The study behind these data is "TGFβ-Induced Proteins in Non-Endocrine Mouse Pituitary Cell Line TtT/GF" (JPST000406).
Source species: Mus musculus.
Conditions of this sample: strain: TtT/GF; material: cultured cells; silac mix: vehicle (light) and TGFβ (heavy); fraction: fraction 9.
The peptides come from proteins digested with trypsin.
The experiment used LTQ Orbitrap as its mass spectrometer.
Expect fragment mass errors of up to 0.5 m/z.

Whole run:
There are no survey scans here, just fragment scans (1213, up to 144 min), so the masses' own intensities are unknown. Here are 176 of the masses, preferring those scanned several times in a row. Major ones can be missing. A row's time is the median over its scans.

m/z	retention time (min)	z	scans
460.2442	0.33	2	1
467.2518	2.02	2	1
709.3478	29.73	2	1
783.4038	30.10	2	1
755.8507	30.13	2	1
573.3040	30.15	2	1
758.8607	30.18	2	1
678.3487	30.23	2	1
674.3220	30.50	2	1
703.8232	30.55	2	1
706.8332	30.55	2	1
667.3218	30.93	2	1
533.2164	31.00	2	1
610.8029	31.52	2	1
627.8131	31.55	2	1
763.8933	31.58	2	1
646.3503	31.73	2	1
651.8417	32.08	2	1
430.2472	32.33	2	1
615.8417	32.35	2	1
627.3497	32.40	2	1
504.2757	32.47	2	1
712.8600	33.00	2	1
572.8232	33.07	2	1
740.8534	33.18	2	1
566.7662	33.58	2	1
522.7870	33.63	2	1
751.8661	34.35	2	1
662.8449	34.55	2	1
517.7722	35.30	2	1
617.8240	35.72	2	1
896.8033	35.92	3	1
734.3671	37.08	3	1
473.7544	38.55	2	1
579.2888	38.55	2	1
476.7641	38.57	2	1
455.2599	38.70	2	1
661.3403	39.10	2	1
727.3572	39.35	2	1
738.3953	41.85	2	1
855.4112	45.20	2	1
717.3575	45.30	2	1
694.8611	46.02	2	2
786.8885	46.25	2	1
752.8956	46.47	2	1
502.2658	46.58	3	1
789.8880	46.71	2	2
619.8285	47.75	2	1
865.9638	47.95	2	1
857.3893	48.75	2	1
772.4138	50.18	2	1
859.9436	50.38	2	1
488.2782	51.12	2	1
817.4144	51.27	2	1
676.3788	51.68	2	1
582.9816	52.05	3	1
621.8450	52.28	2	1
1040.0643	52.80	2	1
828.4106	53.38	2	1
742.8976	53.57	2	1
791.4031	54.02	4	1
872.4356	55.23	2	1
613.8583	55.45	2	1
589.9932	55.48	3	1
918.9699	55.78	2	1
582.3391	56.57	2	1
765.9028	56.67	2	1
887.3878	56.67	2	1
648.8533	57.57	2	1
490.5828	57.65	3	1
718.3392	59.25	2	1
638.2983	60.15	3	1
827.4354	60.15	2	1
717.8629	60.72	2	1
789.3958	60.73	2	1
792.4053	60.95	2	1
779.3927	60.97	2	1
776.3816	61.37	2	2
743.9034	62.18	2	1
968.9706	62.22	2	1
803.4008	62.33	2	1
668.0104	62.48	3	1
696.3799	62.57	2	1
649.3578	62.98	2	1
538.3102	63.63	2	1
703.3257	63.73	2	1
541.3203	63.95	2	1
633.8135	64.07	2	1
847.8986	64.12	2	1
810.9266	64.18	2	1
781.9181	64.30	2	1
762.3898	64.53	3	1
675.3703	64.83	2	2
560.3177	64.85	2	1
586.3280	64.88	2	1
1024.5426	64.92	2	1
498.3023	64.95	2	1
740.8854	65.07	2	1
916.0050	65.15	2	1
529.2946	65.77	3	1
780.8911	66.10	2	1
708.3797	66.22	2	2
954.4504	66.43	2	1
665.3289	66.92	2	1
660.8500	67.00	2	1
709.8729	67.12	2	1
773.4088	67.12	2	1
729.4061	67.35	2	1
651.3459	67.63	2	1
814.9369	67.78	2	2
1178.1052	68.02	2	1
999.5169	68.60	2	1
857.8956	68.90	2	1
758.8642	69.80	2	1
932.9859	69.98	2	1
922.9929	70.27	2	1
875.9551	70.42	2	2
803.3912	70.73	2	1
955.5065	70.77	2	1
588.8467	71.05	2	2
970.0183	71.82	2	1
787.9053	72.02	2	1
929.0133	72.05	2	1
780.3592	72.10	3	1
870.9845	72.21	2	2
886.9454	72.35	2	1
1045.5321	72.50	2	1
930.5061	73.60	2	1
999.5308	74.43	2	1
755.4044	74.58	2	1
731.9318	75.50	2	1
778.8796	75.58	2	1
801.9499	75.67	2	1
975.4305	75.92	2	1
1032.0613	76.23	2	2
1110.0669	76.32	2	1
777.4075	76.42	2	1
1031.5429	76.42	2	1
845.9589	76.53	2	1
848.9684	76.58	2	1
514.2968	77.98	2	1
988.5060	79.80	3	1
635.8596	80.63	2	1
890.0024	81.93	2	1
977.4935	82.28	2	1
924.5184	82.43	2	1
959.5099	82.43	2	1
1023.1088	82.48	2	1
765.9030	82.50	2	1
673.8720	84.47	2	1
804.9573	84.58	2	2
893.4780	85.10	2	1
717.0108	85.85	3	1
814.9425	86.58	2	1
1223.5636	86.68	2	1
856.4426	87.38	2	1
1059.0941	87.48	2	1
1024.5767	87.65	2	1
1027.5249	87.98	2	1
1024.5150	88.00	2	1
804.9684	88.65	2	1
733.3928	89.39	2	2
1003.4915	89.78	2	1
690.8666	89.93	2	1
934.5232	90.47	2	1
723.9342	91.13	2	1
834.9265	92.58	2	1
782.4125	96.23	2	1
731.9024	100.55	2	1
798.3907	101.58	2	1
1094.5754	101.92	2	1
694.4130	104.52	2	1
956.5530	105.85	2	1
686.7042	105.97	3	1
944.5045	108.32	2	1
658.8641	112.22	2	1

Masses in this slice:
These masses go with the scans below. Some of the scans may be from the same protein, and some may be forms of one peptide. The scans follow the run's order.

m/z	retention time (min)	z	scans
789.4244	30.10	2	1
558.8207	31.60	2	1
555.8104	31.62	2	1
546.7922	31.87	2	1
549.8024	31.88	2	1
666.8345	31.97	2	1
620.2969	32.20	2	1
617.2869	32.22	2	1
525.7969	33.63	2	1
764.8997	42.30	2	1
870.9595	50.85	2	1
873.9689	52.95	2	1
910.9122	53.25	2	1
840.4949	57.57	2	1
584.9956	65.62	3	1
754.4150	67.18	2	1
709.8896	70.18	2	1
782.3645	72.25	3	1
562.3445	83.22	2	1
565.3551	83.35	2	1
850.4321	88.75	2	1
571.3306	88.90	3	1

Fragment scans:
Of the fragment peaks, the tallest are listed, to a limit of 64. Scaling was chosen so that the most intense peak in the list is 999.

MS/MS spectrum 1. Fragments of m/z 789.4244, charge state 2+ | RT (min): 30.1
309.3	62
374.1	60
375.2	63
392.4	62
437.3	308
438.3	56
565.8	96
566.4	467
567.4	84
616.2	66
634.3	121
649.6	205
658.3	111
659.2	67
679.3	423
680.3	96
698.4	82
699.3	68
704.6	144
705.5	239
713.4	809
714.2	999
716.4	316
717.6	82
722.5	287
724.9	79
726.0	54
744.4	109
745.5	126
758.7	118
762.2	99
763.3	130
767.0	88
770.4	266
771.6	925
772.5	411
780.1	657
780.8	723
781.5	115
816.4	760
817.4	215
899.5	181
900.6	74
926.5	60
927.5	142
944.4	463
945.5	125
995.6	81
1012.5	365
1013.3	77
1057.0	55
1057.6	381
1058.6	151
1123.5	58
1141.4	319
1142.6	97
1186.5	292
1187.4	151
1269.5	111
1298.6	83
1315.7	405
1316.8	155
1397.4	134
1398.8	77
Ranked matches:
1. K[+6.0201]QEELQHLEQQR[+6.0201] - 99%
Source protein: Plectin (Plec, Q9QXS1)
Matched peaks: 309.3 y(2), 437.3 y(3), 566.4 y(4), 679.3 y(5), 816.4 y(6), 944.4 y(7), 1057.6 y(8), 1186.5 y(9), 1315.7 y(10), 658.3 y(10)++, 722.5 y(11)++, 392.4 b(3), 634.3 b(5), 762.2 b(6), 899.5 b(7), 1012.5 b(8), 1141.4 b(9), 1269.5 b(10), 926.5 y(7)-H2O, 927.5 y(7)-NH3, 1298.6 y(10)-NH3, 374.1 b(3)-H2O, 375.2 b(3)-NH3, 616.2 b(5)-H2O, 744.4 b(6)-H2O, 745.5 b(6)-NH3, 995.6 b(8)-NH3, 1123.5 b(9)-H2O, 780.8 p-H2O++, 438.3 y(3) 13C, 567.4 y(4) 13C, 680.3 y(5) 13C, 817.4 y(6) 13C, 900.6 b(7) 13C, 945.5 y(7) 13C, 1013.3 b(8) 13C, 1058.6 y(8) 13C, 1142.6 b(9) 13C, 1187.4 y(9) 13C, 1316.8 y(10) 13C

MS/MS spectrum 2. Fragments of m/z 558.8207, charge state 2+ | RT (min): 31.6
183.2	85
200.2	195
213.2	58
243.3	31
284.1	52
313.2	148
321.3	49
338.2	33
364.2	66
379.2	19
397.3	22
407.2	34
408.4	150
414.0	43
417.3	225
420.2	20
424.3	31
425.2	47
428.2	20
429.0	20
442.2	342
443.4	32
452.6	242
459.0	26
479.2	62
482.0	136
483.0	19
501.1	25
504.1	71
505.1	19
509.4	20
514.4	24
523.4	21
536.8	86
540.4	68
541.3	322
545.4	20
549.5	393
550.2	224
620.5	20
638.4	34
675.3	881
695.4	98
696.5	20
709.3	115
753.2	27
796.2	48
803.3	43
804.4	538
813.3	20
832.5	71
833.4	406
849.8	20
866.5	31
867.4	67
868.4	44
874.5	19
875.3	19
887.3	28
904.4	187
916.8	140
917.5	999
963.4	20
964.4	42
Ranked matches:
1. AQLEPVASPAK[+6.0201] - 99%
Source protein: Plectin (Plec, Q9QXS1)
Matched peaks: 321.3 y(3), 408.4 y(4), 479.2 y(5), 675.3 y(7), 338.2 y(7)++, 804.4 y(8), 917.5 y(9), 523.4 y(10)++, 200.2 b(2), 313.2 b(3), 442.2 b(4), 638.4 b(6), 709.3 b(7), 964.4 b(10), 183.2 b(2)-NH3, 424.3 b(4)-H2O, 425.2 b(4)-NH3, 549.5 p-H2O++

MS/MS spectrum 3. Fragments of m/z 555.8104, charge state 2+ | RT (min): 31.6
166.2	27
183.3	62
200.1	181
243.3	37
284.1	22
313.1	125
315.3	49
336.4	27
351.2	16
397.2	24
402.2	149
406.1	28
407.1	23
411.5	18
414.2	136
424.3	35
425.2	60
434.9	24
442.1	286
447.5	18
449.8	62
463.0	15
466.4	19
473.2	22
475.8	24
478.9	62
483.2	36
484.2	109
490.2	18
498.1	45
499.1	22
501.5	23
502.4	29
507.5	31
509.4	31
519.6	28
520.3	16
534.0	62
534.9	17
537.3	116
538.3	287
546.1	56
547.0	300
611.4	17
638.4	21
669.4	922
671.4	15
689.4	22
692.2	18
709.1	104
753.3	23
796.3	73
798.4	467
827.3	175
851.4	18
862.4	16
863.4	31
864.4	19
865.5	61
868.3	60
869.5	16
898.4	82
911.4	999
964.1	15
Compared with scan 2, the neutral mass is about 6.02 Da lighter. Shared peaks include scan 2's b(2), b(3), b(4) and b(6). Shifted by that mass: scan 2's y(3) to 315.3, y(4) to 402.2, y(5) to 473.2, y(7) to 669.4, y(8) to 798.4.
Ranked matches:
1. AQLEPVASPAK - 99%
Source protein: Plectin (Plec, Q9QXS1)
Matched peaks: 315.3 y(3), 402.2 y(4), 473.2 y(5), 669.4 y(7), 798.4 y(8), 911.4 y(9), 200.1 b(2), 313.1 b(3), 442.1 b(4), 638.4 b(6), 796.3 b(8), 424.3 b(4)-H2O, 425.2 b(4)-NH3, 414.2 a(4), 547.0 p-H2O++

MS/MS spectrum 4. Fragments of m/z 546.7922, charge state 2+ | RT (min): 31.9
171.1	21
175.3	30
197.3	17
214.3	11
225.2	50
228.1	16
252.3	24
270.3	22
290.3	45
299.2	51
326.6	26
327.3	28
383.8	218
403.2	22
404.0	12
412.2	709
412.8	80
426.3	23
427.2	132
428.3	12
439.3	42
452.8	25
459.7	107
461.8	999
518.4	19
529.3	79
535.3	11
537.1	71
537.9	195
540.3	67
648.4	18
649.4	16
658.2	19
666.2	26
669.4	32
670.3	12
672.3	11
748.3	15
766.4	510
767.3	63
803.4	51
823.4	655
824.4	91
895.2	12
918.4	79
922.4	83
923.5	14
Ranked matches:
1. GLVGPELHDR - 99%
Source protein: Plectin (Plec, Q9QXS1)
Matched peaks: 175.3 y(1), 290.3 y(2), 427.2 y(3), 540.3 y(4), 669.4 y(5), 766.4 y(6), 383.8 y(6)++, 823.4 y(7), 412.2 y(7)++, 922.4 y(8), 461.8 y(8)++, 171.1 b(2), 270.3 b(3), 327.3 b(4), 803.4 b(8), 918.4 b(9), 459.7 b(9)++, 403.2 y(7)-H2O++, 648.4 b(7)-H2O, 299.2 a(4), 537.9 p-H2O++, 428.3 y(3) 13C, 670.3 y(5) 13C, 767.3 y(6) 13C, 824.4 y(7) 13C, 923.5 y(8) 13C

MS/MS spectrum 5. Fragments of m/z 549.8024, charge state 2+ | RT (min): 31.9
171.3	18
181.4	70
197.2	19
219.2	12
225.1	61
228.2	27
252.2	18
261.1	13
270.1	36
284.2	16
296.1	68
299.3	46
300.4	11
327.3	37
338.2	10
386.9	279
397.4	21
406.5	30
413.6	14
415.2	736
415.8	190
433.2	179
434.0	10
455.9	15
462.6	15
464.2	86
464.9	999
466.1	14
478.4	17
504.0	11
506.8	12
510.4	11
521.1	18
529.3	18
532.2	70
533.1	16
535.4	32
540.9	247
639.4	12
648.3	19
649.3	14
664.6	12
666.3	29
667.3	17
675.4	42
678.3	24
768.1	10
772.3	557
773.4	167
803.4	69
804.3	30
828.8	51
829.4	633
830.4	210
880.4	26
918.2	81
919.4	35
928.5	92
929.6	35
Relative to scan 4, the neutral mass is about 6.02 Da heavier. The peaks in common include that scan's b(3), b(4) and b(8). Shifted by that mass, divided by the ion's charge: scan 4's y(2) to 296.1, y(3) to 433.2, y(5) to 675.4, y(6) to 772.3, y(6)++ to 386.9.
Ranked matches:
1. GLVGPELHDR[+6.0201] - 99%
Source protein: Plectin (Plec, Q9QXS1)
Matched peaks: 296.1 y(2), 433.2 y(3), 675.4 y(5), 772.3 y(6), 386.9 y(6)++, 829.4 y(7), 928.5 y(8), 464.9 y(8)++, 270.1 b(3), 327.3 b(4), 666.3 b(7), 803.4 b(8), 535.4 b(6)-H2O, 299.3 a(4), 415.2 y(7)++ or y(3)-H2O, 540.9 p-H2O++, 773.4 y(6) 13C, 804.3 b(8) 13C, 830.4 y(7) 13C, 929.6 y(8) 13C

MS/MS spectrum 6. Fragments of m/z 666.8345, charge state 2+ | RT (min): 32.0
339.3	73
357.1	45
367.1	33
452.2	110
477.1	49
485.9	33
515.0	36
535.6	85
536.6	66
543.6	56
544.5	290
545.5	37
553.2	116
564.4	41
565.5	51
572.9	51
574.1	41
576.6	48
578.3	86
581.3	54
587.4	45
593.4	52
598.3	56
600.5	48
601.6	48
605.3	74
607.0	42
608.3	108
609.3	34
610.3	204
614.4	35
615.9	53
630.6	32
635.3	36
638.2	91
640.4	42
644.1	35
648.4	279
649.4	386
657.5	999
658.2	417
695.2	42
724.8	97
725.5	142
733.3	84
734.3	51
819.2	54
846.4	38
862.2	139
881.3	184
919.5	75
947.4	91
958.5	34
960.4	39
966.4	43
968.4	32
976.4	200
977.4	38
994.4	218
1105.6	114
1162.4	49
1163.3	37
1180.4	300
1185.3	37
Ranked matches:
1. LNENHSGELWK[+6.0201] - 99%
Source protein: Scaffold protein ILK (Ilk, O55222)
Matched peaks: 452.2 y(3), 581.3 y(4), 638.2 y(5), 725.5 y(6), 862.2 y(7), 976.4 y(8), 1105.6 y(9), 553.2 y(9)++, 610.3 y(10)++, 357.1 b(3), 608.3 b(5), 695.2 b(6), 881.3 b(8), 994.4 b(9), 1180.4 b(10), 1162.4 b(10)-H2O, 966.4 a(9), 657.5 p-H2O++, 609.3 b(5) 13C, 1163.3 b(10)-H2O 13C

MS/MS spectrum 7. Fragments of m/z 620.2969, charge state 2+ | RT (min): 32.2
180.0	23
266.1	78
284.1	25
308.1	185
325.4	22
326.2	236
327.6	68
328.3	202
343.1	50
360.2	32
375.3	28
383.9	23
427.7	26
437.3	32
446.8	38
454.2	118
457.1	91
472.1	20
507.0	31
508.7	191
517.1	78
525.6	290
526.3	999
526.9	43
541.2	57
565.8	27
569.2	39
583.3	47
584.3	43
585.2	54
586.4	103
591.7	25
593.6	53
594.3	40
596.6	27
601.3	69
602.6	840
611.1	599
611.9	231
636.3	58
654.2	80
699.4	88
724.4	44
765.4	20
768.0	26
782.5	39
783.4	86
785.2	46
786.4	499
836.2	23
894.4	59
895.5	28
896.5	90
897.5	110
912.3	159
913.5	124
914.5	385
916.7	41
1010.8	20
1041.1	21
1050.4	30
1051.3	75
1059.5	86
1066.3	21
Ranked matches:
1. GMHQSIEEFR[+6.0201] - 99%
Source protein: Plectin (Plec, Q9QXS1)
Matched peaks: 328.3 y(2), 457.1 y(3), 586.4 y(4), 699.4 y(5), 786.4 y(6), 914.5 y(7), 526.3 y(8)++, 326.2 b(3), 454.2 b(4), 541.2 b(5), 654.2 b(6), 783.4 b(7), 912.3 b(8), 1059.5 b(9), 569.2 y(4)-NH3, 896.5 y(7)-H2O, 897.5 y(7)-NH3, 308.1 b(3)-H2O, 437.3 b(4)-NH3, 636.3 b(6)-H2O, 765.4 b(7)-H2O, 894.4 b(8)-H2O, 611.1 p-H2O++

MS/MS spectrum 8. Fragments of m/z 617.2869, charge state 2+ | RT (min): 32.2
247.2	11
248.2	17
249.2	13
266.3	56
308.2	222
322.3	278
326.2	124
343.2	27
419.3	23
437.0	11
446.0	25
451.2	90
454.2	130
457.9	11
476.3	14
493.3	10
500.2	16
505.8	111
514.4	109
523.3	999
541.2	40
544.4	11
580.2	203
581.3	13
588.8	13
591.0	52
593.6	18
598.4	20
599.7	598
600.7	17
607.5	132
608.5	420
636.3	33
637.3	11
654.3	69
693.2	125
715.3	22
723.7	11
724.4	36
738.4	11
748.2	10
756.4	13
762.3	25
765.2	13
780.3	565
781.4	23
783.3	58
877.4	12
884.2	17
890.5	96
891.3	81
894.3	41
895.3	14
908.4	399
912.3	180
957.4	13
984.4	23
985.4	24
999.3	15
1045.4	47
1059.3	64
Compared with scan 7, this peptide measures about 6.02 Da lighter. The peaks in common include that scan's b(3), b(4), b(5), b(6), b(7), b(8) and b(9). Moved by the same mass: scan 7's y(2) to 322.3, y(3) to 451.2, y(4) to 580.2, y(5) to 693.2, y(6) to 780.3.
Ranked matches:
1. GMHQSIEEFR - 99%
Source protein: Plectin (Plec, Q9QXS1)
Matched peaks: 322.3 y(2), 451.2 y(3), 580.2 y(4), 693.2 y(5), 780.3 y(6), 908.4 y(7), 1045.4 y(8), 523.3 y(8)++, 326.2 b(3), 454.2 b(4), 541.2 b(5), 654.3 b(6), 783.3 b(7), 912.3 b(8), 1059.3 b(9), 762.3 y(6)-H2O, 890.5 y(7)-H2O, 514.4 y(8)-H2O++, 308.2 b(3)-H2O, 636.3 b(6)-H2O, 894.3 b(8)-H2O, 608.5 p-H2O++, 581.3 y(4) 13C, 781.4 y(6) 13C

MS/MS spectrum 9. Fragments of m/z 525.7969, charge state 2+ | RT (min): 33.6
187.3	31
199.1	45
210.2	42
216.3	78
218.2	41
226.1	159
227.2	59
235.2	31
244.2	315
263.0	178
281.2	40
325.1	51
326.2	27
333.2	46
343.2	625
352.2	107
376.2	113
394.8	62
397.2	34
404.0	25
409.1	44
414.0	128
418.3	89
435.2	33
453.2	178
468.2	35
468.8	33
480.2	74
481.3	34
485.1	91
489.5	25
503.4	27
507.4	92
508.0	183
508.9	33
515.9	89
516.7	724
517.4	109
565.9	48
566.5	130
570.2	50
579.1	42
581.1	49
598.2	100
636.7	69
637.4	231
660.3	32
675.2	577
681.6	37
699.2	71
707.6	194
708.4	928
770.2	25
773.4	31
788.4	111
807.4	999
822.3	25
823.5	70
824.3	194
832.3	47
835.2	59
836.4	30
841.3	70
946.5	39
Ranked matches:
1. NEVAALTAAGK[+6.0201] - 99%
Source protein: ATP synthase F(1) complex subunit gamma, mitochondrial (Atp5f1c, Q91VR2)
Matched peaks: 210.2 y(2), 281.2 y(3), 352.2 y(4), 453.2 y(5), 566.5 y(6), 637.4 y(7), 708.4 y(8), 807.4 y(9), 244.2 b(2), 343.2 b(3), 414.0 b(4), 485.1 b(5), 598.2 b(6), 699.2 b(7), 770.2 b(8), 841.3 b(9), 435.2 y(5)-H2O, 226.1 b(2)-H2O, 325.1 b(3)-H2O, 397.2 b(4)-NH3, 468.2 b(5)-NH3, 823.5 b(9)-H2O, 824.3 b(9)-NH3, 516.7 p-H2O++

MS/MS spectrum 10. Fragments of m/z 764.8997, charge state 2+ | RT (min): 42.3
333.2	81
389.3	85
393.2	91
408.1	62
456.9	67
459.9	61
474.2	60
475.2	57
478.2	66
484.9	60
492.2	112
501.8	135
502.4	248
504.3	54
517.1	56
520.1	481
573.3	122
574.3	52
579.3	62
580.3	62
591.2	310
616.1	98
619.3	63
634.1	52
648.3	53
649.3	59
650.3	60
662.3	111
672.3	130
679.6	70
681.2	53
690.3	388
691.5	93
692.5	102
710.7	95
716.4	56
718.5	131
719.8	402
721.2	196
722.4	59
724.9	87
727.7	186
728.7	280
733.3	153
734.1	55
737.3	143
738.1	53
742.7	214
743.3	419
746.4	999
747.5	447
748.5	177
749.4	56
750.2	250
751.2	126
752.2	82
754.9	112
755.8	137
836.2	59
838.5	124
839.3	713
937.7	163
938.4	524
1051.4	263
Ranked matches:
1. SGVAYIVAPSGSTADK[+6.0201] - 80%
2. none of these - 20%
Source protein: Bifunctional purine biosynthesis protein ATIC (Atic, Q9CWJ9), if the peptide is right
Matched peaks: 839.3 y(9), 938.4 y(10), 1051.4 y(11), 721.2 y(15)++, 478.2 b(5), 591.2 b(6), 690.3 b(7), 573.3 b(6)-H2O, 672.3 b(7)-H2O, 743.3 b(8)-H2O, 662.3 a(7), 733.3 a(8), 755.8 p-H2O++, 574.3 b(6)-H2O 13C, 691.5 b(7) 13C

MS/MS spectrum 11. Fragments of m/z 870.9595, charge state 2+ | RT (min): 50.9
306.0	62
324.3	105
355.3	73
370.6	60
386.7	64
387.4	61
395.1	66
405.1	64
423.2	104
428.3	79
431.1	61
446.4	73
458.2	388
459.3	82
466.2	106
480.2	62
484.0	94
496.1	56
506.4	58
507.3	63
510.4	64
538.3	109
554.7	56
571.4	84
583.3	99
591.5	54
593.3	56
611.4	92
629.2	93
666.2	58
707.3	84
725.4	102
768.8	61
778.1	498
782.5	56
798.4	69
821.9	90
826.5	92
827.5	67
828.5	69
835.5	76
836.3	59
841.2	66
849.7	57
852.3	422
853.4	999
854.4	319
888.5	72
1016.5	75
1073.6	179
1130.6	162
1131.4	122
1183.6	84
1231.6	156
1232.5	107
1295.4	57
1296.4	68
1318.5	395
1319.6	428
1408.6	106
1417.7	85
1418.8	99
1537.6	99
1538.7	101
Ranked matches:
1. VSHVSTGGGASLELLEGK - 99%
Source protein: Phosphoglycerate kinase 1 (Pgk1, P09411) (or a close relative)
Matched peaks: 446.4 y(4), 888.5 y(8), 480.2 y(9)++, 1016.5 y(10), 1073.6 y(11), 1130.6 y(12), 1231.6 y(13), 1318.5 y(14), 1417.7 y(15), 778.1 y(16)++, 324.3 b(3), 423.2 b(4), 510.4 b(5), 611.4 b(6), 725.4 b(8), 782.5 b(9), 853.4 b(10), 1408.6 b(15), 1537.6 b(16), 428.3 y(4)-H2O, 306.0 b(3)-H2O, 405.1 b(4)-H2O, 593.3 b(6)-H2O, 707.3 b(8)-H2O, 835.5 b(10)-H2O, 395.1 a(4), 583.3 a(6), 854.4 b(10) 13C, 1232.5 y(13) 13C, 1538.7 b(16) 13C

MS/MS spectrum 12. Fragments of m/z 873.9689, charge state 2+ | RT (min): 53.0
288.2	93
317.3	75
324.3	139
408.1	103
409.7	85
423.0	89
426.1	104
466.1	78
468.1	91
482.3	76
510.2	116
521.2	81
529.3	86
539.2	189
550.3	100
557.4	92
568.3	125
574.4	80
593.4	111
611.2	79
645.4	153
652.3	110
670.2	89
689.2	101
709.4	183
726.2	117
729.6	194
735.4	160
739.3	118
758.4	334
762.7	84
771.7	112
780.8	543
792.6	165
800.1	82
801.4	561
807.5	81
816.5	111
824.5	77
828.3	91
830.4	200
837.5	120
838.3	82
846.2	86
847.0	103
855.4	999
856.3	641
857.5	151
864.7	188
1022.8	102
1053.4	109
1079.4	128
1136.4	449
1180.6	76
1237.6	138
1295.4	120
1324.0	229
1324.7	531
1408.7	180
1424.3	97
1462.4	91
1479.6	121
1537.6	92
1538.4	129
Compared with scan 11, the neutral mass is about 6.02 Da heavier. Recurring here: scan 11's b(4), b(5), b(6), b(15) and b(16). Moved by the same mass, divided by the ion's charge: that scan's y(11) to 1079.4, y(12) to 1136.4, y(13) to 1237.6, y(14) to 1324.7, y(16)++ to 780.8.
Ranked matches:
1. VSHVSTGGGASLELLEGK[+6.0201] - 99%
Source protein: Phosphoglycerate kinase 1 (Pgk1, P09411) (or a close relative)
Matched peaks: 807.5 y(7), 1079.4 y(11), 1136.4 y(12), 1237.6 y(13), 1324.7 y(14), 780.8 y(16)++, 824.5 y(17)++, 423.0 b(4), 510.2 b(5), 611.2 b(6), 1053.4 b(12), 1408.7 b(15), 1537.6 b(16), 593.4 b(6)-H2O, 482.3 a(5), 864.7 p-H2O++

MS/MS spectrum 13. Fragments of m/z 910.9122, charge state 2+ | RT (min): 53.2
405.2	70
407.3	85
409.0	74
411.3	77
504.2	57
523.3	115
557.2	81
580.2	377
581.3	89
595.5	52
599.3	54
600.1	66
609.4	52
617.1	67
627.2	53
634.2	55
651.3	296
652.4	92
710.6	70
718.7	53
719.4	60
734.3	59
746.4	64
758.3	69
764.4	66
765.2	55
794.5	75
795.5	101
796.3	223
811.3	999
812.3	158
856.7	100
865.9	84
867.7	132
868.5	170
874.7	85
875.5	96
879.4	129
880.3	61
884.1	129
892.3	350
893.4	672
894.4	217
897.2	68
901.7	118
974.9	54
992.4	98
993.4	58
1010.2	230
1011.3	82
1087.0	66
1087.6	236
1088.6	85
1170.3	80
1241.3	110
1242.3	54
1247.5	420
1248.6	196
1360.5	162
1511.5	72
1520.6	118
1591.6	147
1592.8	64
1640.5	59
Ranked matches:
1. TQAC[+57.0215]LC[+57.0215]YIC[+57.0215]AGNVER[+6.0201] - 99%
Source protein: Protein transport protein Sec31A (Sec31a, Q3UPL0)
Matched peaks: 409.0 y(3), 523.3 y(4), 580.2 y(5), 651.3 y(6), 811.3 y(7), 1087.6 y(9), 1247.5 y(10), 1360.5 y(11), 1520.6 y(12), 1591.6 y(13), 796.3 y(13)++, 734.3 b(6), 897.2 b(7), 1010.2 b(8), 1170.3 b(9), 1241.3 b(10), 1511.5 b(13), 1640.5 b(14), 634.2 y(6)-NH3, 557.2 b(5)-NH3, 879.4 b(7)-H2O, 992.4 b(8)-H2O, 901.7 p-H2O++, 581.3 y(5) 13C, 652.4 y(6) 13C, 812.3 y(7) 13C, 1011.3 b(8) 13C, 1088.6 y(9) 13C, 1242.3 b(10) 13C, 1248.6 y(10) 13C

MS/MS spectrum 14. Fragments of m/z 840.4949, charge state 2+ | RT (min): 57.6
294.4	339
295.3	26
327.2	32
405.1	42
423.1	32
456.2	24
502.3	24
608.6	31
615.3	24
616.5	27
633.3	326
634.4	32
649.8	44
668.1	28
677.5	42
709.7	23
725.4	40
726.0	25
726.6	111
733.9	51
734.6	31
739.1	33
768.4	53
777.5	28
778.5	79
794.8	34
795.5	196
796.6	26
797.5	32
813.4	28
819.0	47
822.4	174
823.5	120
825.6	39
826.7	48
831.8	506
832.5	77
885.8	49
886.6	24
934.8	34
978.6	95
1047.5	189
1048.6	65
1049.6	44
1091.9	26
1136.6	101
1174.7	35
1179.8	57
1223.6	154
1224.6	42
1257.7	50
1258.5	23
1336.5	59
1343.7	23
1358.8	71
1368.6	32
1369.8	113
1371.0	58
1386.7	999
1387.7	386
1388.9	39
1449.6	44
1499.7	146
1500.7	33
Ranked matches:
1. NVILSSAAER[+6.0201]PLEIR[+6.0201] - 99%
Source protein: Ribonuclease P protein subunit p30 (Rpp30, O88796)
Matched peaks: 294.4 y(2), 633.3 y(5), 795.5 y(6), 677.5 y(12)++, 733.9 y(13)++, 327.2 b(3), 1047.5 b(10), 1257.7 b(12), 1386.7 b(13), 1499.7 b(14), 405.1 y(3)-H2O, 615.3 y(5)-H2O, 777.5 y(6)-H2O, 778.5 y(6)-NH3, 978.6 y(8)-NH3, 1136.6 y(10)-NH3, 1223.6 y(11)-NH3, 1369.8 b(13)-NH3, 1358.8 a(13), 831.8 p-H2O++, 634.4 y(5) 13C, 796.6 y(6) 13C, 1224.6 y(11)-NH3 13C, 1371.0 b(13)-NH3 13C, 1387.7 b(13) 13C, 1500.7 b(14) 13C

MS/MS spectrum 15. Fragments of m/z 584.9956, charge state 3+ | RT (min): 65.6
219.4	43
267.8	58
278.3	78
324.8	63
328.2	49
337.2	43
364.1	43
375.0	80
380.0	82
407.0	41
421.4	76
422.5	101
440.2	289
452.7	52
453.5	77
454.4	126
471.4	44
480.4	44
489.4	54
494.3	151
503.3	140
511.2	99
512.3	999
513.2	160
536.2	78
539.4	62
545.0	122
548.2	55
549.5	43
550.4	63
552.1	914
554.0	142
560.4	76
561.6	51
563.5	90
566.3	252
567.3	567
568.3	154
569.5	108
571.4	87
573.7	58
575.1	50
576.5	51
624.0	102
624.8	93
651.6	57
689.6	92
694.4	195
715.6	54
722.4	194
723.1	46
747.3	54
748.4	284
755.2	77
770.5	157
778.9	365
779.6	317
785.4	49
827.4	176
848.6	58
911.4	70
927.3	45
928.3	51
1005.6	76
Ranked matches:
1. VPLGPGLHAYPDELIR[+6.0201] - 99%
Source protein: Cullin-7 (Cul7, Q8VE73)
Matched peaks: 536.2 y(4), 748.4 y(6), 911.4 y(7), 560.4 y(9)++, 722.4 y(13)++, 778.9 y(14)++, 827.4 y(15)++, 1005.6 b(10), 494.3 b(10)-H2O++, 503.3 b(10)++ or b(6)-H2O, 552.1 b(11)++ or y(15)+++

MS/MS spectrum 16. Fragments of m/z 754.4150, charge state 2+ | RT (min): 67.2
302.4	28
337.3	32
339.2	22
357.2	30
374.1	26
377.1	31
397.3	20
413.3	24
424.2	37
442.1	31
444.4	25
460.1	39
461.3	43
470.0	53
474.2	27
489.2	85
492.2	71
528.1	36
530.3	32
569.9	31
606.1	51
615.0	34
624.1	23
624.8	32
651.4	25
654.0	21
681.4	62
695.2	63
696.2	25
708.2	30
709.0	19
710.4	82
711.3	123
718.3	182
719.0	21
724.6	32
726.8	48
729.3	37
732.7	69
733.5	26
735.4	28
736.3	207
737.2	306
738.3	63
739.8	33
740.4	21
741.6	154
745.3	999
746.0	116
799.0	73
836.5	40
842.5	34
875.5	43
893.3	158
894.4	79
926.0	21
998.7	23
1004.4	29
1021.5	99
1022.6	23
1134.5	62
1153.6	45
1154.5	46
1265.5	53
Ranked matches:
1. QNMLQGTEIGVLAK[+6.0201] - 99%
Source protein: GTP:AMP phosphotransferase AK3, mitochondrial (Ak3, Q9WTP7)
Matched peaks: 735.4 y(7), 836.5 y(8), 893.3 y(9), 1021.5 y(10), 1134.5 y(11), 1265.5 y(12), 374.1 b(3), 615.0 b(5), 718.3 y(7)-NH3, 875.5 y(9)-H2O, 1004.4 y(10)-NH3, 470.0 b(4)-NH3, 745.3 p-H2O++, 894.4 y(9) 13C, 1022.6 y(10) 13C

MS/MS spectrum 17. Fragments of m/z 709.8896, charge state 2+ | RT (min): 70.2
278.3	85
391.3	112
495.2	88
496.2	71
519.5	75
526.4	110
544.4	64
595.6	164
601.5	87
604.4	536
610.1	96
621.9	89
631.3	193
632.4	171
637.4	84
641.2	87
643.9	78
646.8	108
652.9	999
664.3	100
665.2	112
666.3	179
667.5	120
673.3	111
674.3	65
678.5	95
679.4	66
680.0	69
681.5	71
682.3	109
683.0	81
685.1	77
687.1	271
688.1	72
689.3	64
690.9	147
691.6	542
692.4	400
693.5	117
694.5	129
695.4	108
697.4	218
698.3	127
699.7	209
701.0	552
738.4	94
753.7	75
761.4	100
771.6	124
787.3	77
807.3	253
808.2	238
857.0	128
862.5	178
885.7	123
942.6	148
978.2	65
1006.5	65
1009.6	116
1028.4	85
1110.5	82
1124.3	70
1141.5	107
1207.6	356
Ranked matches:
1. NPPTFTELQLPR[+6.0201] - 99%
Source protein: 2',5'-phosphodiesterase 12 (Pde12, Q3TIU4)
Matched peaks: 278.3 y(2), 391.3 y(3), 519.5 y(4), 761.4 y(6), 862.5 y(7), 1009.6 y(8), 1110.5 y(9), 1207.6 y(10), 604.4 y(10)++, 652.9 y(11)++, 787.3 b(7), 1028.4 b(9), 1141.5 b(10), 643.9 y(11)-H2O++, 641.2 b(6)-NH3, 1124.3 b(10)-NH3, 701.0 p-H2O++

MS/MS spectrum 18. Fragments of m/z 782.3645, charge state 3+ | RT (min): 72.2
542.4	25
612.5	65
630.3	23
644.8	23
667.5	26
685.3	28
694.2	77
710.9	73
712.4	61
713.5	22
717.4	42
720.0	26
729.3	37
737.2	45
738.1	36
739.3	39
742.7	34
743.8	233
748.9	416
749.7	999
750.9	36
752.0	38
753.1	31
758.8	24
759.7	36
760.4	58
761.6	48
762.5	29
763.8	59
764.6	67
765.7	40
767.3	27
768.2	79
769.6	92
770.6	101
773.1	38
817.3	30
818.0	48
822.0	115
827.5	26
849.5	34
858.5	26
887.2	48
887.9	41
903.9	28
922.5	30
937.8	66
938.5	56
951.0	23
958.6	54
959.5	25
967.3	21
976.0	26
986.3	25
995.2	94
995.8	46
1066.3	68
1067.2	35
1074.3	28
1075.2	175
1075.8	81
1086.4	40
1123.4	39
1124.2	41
Ranked matches:
1. VPC[+57.0215]NTMFGSQHQMDVAFLEK[+6.0201] - 99%
Source protein: Pyridoxal-dependent decarboxylase domain-containing protein 1 (Pdxdc1, Q99K01)
Matched peaks: 542.4 y(4), 712.4 y(6), 827.5 y(7), 958.6 y(8), 822.0 y(14)++, 995.2 y(17)++, 1075.2 y(18)++, 749.7 y(19)+++, 743.8 y(19)-H2O+++ or y(19)-NH3+++, 713.5 y(6) 13C, 959.5 y(8) 13C

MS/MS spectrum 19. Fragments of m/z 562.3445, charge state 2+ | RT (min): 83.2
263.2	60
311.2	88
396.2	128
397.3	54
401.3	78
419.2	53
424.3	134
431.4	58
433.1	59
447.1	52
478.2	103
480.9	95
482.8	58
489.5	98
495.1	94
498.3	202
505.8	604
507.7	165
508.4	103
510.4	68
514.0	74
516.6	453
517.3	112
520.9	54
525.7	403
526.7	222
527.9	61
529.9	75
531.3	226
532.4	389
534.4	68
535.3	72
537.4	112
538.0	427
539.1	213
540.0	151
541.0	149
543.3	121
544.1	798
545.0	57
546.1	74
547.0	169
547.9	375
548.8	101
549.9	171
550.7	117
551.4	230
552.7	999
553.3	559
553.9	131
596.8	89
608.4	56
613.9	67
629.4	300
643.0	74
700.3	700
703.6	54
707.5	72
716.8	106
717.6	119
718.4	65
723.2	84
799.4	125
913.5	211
Ranked matches:
1. LPNVALDLLR - 99%
Source protein: Myb-binding protein 1A (Mybbp1a, Q7TPV4)
Matched peaks: 401.3 y(3), 629.4 y(5), 700.3 y(6), 799.4 y(7), 913.5 y(8), 505.8 y(9)++, 424.3 b(4), 495.1 b(5), 608.4 b(6), 498.3 y(4)-H2O, 478.2 b(5)-NH3, 396.2 a(4), 553.3 p-H2O++

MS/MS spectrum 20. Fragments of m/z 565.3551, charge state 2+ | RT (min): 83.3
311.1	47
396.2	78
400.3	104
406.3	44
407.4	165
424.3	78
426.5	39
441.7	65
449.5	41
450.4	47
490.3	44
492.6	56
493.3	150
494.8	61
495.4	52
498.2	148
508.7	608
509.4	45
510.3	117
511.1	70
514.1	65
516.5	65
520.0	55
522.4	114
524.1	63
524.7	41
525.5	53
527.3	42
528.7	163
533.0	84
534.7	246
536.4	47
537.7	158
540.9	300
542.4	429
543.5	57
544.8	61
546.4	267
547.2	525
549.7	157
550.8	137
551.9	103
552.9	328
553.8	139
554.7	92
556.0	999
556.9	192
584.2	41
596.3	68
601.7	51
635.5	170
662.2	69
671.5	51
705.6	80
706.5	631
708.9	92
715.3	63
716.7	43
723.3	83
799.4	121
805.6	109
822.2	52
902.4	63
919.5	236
Relative to scan 19, this peptide measures about 6.02 Da heavier. The peaks in common include scan 19's b(4) and b(5). Shifted by that mass: scan 19's y(3) to 407.4, y(5) to 635.5, y(6) to 706.5, y(7) to 805.6, y(8) to 919.5.
Ranked matches:
1. LPNVALDLLR[+6.0201] - 99%
Source protein: Myb-binding protein 1A (Mybbp1a, Q7TPV4)
Matched peaks: 407.4 y(3), 522.4 y(4), 635.5 y(5), 706.5 y(6), 805.6 y(7), 919.5 y(8), 508.7 y(9)++, 424.3 b(4), 495.4 b(5), 723.3 b(7), 406.3 b(4)-H2O, 396.2 a(4), 556.0 p-H2O++

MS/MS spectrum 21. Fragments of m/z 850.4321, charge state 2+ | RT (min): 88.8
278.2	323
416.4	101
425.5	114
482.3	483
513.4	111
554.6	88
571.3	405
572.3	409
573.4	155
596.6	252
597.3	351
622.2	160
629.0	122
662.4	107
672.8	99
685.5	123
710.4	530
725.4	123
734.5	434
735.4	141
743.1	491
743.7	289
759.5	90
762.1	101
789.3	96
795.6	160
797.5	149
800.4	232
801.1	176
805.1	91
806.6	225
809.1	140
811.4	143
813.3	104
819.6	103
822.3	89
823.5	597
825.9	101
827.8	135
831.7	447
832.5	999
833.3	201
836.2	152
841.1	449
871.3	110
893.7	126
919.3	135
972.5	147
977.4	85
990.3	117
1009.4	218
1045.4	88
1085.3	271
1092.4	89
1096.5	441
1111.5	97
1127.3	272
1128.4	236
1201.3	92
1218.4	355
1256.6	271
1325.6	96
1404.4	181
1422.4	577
Ranked matches:
1. TLTQC[+57.0215]SWLLDGFPR[+6.0201] - 99%
Source protein: GTP:AMP phosphotransferase AK3, mitochondrial (Ak3, Q9WTP7)
Matched peaks: 278.2 y(2), 482.3 y(4), 597.3 y(5), 710.4 y(6), 823.5 y(7), 1009.4 y(8), 1096.5 y(9), 1256.6 y(10), 629.0 y(10)++, 972.5 b(8)-H2O, 841.1 p-H2O++

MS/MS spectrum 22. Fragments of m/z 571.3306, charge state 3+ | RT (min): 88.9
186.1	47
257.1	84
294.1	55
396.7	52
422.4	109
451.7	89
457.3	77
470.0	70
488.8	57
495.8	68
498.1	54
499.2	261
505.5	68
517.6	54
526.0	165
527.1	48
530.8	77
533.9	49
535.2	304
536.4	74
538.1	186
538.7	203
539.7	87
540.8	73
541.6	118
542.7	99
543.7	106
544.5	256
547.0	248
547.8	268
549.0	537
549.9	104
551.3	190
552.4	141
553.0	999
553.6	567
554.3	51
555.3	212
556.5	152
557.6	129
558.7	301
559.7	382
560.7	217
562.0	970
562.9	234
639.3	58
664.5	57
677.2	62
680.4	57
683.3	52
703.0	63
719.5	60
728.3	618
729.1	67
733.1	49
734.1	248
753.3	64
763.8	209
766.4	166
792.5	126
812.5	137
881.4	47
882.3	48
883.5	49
Ranked matches:
1. NAAPALPATLGALEQLR[+6.0201] - 85%
2. none of these - 15%
Source protein: Procollagen galactosyltransferase 1 (Colgalt1, Q8K297)
Matched peaks: 294.1 y(2), 422.4 y(3), 551.3 y(4), 664.5 y(5), 792.5 y(7), 728.3 y(14)++, 763.8 y(15)++, 186.1 b(2), 257.1 b(3), 538.1 b(6), 766.4 b(16)++

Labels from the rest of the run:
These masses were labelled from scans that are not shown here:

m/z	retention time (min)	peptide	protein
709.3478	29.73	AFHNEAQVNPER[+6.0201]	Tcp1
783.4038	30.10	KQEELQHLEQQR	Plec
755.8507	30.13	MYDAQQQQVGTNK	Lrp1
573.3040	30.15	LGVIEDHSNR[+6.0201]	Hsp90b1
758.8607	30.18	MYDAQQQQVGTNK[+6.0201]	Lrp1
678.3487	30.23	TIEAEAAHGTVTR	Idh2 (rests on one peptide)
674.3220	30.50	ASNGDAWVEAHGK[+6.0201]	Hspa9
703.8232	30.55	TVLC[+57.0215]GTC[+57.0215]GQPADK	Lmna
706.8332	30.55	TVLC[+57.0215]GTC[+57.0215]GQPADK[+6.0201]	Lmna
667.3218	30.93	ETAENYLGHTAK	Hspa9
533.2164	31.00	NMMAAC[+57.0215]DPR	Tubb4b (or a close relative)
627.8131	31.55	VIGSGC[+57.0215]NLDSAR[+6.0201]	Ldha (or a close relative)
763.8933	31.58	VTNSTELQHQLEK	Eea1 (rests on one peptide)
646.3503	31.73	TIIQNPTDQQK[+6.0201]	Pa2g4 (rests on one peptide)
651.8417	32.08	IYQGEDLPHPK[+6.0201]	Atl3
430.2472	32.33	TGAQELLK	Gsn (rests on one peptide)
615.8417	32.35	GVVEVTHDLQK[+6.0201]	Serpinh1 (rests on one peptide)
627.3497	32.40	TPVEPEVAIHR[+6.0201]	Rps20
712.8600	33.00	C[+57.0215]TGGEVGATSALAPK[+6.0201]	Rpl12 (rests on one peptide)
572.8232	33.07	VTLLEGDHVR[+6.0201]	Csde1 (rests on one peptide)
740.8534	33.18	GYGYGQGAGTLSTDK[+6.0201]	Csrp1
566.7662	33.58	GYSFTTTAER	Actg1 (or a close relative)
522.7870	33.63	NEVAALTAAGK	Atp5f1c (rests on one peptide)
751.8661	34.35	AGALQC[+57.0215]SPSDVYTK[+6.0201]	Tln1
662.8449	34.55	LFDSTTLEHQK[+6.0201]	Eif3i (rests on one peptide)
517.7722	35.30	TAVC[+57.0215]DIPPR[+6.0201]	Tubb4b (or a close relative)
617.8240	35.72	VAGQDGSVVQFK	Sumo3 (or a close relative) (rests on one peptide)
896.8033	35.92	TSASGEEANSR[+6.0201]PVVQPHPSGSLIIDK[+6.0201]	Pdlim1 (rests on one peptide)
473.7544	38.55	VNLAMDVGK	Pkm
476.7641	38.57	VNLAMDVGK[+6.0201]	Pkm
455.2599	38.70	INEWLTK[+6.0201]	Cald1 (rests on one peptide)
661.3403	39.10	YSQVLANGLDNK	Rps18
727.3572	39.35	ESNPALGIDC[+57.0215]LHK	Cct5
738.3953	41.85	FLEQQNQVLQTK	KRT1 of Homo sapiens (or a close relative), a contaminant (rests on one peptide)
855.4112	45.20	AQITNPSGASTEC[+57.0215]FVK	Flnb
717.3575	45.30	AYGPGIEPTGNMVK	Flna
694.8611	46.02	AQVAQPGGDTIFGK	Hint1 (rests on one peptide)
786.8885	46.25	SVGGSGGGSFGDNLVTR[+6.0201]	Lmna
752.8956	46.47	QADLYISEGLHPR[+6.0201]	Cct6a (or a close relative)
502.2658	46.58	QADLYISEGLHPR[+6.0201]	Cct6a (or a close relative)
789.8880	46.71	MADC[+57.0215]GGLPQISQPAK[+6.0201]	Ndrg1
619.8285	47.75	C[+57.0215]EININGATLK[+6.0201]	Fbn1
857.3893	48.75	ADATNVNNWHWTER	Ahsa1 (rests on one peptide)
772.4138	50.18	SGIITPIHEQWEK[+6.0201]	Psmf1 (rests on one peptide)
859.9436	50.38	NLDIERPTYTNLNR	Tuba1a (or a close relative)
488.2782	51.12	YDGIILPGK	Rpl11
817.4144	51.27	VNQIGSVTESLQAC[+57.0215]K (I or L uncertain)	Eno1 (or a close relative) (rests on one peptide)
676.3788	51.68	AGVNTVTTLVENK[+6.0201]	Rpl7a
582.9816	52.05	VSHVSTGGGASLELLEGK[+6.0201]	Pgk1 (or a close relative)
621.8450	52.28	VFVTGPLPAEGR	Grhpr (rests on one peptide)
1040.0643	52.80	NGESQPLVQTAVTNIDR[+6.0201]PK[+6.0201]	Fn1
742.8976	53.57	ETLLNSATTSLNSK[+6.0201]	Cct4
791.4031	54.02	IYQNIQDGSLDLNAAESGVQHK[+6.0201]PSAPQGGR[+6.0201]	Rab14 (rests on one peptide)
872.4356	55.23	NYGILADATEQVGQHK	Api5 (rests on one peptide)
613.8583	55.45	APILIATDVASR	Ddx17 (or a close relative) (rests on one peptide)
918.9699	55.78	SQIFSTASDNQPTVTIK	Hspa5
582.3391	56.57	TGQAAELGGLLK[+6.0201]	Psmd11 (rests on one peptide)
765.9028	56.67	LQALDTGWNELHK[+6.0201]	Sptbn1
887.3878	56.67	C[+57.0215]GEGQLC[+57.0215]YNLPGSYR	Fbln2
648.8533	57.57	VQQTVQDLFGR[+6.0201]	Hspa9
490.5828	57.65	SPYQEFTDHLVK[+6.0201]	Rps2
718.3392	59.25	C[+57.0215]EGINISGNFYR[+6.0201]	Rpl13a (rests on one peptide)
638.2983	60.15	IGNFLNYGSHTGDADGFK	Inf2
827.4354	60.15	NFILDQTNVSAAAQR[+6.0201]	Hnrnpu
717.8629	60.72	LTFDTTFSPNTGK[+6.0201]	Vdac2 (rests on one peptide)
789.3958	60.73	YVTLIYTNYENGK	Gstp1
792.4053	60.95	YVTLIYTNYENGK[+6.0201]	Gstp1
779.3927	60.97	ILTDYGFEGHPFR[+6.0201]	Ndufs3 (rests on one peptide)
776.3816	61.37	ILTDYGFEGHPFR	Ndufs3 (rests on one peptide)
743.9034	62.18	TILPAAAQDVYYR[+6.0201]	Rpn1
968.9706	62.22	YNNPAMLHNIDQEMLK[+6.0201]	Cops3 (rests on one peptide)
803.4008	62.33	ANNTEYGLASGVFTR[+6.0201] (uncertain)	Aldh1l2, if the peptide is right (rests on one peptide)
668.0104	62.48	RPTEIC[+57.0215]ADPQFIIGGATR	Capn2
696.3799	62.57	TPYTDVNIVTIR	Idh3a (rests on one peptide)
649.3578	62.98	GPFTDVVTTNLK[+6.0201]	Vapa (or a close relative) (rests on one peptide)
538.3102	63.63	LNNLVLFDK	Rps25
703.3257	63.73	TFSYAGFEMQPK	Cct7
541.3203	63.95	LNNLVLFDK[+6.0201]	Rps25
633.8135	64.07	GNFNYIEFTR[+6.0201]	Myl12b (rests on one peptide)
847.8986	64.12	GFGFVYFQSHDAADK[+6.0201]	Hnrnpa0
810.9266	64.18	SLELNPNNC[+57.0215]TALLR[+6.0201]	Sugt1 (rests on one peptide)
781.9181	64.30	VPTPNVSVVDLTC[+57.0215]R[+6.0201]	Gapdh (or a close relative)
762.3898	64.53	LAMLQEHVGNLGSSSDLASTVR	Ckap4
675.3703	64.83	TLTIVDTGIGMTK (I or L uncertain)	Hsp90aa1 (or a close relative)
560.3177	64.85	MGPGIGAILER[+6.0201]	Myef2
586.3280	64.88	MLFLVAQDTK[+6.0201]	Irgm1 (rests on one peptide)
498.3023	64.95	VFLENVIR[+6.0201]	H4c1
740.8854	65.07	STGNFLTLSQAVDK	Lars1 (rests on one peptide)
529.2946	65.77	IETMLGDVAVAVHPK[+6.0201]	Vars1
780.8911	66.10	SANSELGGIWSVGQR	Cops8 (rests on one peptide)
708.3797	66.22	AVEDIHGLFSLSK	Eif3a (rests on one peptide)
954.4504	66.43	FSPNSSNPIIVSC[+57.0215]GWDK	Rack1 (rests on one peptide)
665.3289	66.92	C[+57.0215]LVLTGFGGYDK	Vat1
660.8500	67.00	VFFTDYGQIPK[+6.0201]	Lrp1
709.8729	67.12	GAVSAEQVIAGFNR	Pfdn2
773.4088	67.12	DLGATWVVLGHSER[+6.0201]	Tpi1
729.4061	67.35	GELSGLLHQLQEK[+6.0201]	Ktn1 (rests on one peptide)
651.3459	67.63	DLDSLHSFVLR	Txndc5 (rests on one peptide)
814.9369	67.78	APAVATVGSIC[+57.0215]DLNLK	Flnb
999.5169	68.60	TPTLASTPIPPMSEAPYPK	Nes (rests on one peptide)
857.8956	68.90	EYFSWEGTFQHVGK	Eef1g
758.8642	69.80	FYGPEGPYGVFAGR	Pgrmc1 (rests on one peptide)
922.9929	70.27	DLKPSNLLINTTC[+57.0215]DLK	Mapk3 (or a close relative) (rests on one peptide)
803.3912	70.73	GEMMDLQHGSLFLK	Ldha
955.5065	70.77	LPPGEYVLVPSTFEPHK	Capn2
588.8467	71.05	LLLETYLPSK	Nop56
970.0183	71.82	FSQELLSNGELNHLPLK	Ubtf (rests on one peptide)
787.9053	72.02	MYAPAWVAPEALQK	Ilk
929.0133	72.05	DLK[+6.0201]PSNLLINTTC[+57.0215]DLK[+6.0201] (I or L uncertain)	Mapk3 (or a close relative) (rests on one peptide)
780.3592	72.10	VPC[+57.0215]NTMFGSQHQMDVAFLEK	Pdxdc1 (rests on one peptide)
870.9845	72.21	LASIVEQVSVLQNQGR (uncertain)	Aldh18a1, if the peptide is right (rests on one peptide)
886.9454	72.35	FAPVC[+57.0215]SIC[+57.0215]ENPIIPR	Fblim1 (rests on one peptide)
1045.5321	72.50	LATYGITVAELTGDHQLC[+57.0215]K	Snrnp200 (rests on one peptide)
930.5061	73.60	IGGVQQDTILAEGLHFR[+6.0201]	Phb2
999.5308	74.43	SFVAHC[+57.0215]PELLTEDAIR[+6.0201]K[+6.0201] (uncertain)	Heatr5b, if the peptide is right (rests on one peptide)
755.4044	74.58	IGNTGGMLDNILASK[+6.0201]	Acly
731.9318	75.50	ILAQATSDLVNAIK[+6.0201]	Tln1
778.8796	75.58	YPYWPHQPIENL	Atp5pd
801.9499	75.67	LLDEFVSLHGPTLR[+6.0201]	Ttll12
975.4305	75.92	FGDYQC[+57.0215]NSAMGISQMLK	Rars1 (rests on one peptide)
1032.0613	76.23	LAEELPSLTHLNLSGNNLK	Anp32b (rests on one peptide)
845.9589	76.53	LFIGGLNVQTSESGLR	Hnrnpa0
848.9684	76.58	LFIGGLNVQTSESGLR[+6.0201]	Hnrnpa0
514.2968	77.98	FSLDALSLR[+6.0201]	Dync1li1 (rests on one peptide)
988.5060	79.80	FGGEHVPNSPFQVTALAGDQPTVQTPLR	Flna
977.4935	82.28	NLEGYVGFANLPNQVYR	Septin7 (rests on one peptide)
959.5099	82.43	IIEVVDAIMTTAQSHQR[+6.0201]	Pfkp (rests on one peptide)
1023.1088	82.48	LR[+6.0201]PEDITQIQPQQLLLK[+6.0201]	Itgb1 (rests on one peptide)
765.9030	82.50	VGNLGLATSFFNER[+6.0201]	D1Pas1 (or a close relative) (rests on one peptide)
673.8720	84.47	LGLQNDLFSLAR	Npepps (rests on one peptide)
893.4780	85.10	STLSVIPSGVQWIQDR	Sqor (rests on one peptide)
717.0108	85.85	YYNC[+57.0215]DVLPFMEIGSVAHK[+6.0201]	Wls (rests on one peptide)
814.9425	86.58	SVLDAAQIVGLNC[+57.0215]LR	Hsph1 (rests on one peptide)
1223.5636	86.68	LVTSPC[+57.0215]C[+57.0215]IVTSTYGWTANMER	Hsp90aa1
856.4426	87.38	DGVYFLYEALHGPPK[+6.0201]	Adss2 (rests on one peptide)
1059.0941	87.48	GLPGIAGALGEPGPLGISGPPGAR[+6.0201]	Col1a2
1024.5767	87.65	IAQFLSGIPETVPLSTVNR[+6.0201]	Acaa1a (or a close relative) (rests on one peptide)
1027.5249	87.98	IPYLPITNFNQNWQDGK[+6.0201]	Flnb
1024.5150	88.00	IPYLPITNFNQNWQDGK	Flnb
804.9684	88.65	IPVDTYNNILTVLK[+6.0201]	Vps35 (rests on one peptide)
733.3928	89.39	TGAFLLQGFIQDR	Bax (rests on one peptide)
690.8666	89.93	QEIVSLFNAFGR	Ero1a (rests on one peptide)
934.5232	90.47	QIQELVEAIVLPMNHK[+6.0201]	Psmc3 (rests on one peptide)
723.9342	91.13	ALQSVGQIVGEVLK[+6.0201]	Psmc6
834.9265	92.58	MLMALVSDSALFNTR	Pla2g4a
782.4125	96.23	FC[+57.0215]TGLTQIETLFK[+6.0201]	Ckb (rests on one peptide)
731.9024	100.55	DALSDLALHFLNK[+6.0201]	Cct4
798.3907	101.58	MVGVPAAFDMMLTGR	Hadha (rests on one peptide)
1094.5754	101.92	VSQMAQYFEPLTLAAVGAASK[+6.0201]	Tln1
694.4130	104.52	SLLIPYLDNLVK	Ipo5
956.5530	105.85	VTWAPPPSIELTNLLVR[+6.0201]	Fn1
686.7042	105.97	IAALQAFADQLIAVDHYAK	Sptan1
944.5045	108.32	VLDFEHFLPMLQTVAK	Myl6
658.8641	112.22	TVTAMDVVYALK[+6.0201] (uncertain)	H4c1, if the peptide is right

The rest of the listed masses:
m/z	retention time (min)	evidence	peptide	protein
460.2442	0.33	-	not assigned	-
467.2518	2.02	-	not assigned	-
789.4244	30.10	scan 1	K[+6.0201]QEELQHLEQQR[+6.0201]	Plec
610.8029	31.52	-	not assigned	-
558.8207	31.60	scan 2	AQLEPVASPAK[+6.0201]	Plec
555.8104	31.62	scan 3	AQLEPVASPAK	Plec
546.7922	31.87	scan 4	GLVGPELHDR	Plec
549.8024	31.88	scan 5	GLVGPELHDR[+6.0201]	Plec
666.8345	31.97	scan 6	LNENHSGELWK[+6.0201]	Ilk
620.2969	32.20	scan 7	GMHQSIEEFR[+6.0201]	Plec
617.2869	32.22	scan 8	GMHQSIEEFR	Plec
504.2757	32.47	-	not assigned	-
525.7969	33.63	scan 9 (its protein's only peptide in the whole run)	NEVAALTAAGK[+6.0201]	Atp5f1c (rests on one peptide)
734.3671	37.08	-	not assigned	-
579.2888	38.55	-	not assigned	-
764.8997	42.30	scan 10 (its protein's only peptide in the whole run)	SGVAYIVAPSGSTADK[+6.0201] (uncertain)	Atic, if the peptide is right (rests on one peptide)
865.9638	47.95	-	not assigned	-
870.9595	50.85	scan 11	VSHVSTGGGASLELLEGK	Pgk1 (or a close relative)
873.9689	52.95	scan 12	VSHVSTGGGASLELLEGK[+6.0201]	Pgk1 (or a close relative)
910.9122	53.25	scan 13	TQAC[+57.0215]LC[+57.0215]YIC[+57.0215]AGNVER[+6.0201]	Sec31a
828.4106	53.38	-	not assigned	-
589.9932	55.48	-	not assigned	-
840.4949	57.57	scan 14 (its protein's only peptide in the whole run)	NVILSSAAER[+6.0201]PLEIR[+6.0201]	Rpp30 (rests on one peptide)
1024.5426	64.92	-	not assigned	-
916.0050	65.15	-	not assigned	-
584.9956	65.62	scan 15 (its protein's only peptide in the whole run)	VPLGPGLHAYPDELIR[+6.0201]	Cul7 (rests on one peptide)
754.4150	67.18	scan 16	QNMLQGTEIGVLAK[+6.0201]	Ak3
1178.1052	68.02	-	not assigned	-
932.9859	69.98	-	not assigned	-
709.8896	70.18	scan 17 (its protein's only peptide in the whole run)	NPPTFTELQLPR[+6.0201]	Pde12 (rests on one peptide)
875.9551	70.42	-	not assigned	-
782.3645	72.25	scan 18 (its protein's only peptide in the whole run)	VPC[+57.0215]NTMFGSQHQMDVAFLEK[+6.0201]	Pdxdc1 (rests on one peptide)
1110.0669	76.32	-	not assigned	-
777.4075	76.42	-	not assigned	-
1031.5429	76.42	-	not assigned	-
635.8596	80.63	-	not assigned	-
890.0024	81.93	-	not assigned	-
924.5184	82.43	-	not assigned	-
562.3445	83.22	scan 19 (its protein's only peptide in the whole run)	LPNVALDLLR	Mybbp1a (rests on one peptide)
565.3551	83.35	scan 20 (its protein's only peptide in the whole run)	LPNVALDLLR[+6.0201]	Mybbp1a (rests on one peptide)
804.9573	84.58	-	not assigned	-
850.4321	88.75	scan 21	TLTQC[+57.0215]SWLLDGFPR[+6.0201]	Ak3
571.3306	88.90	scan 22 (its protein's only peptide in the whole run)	NAAPALPATLGALEQLR[+6.0201]	Colgalt1 (rests on one peptide)
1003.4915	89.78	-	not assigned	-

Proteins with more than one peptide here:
- Scans 1, 2, 3, 4, 5, 7 and 8: 4 peptides of Plectin (Plec, Q9QXS1). These scans cover residues 705-714, 1436-1446, 2714-2725 and 3895-3904 of its 4691 residues.
- Scans 16 and 21: 2 peptides of GTP:AMP phosphotransferase AK3, mitochondrial (Ak3, Q9WTP7). These scans cover residues 44-57 and 81-94 of its 227 residues.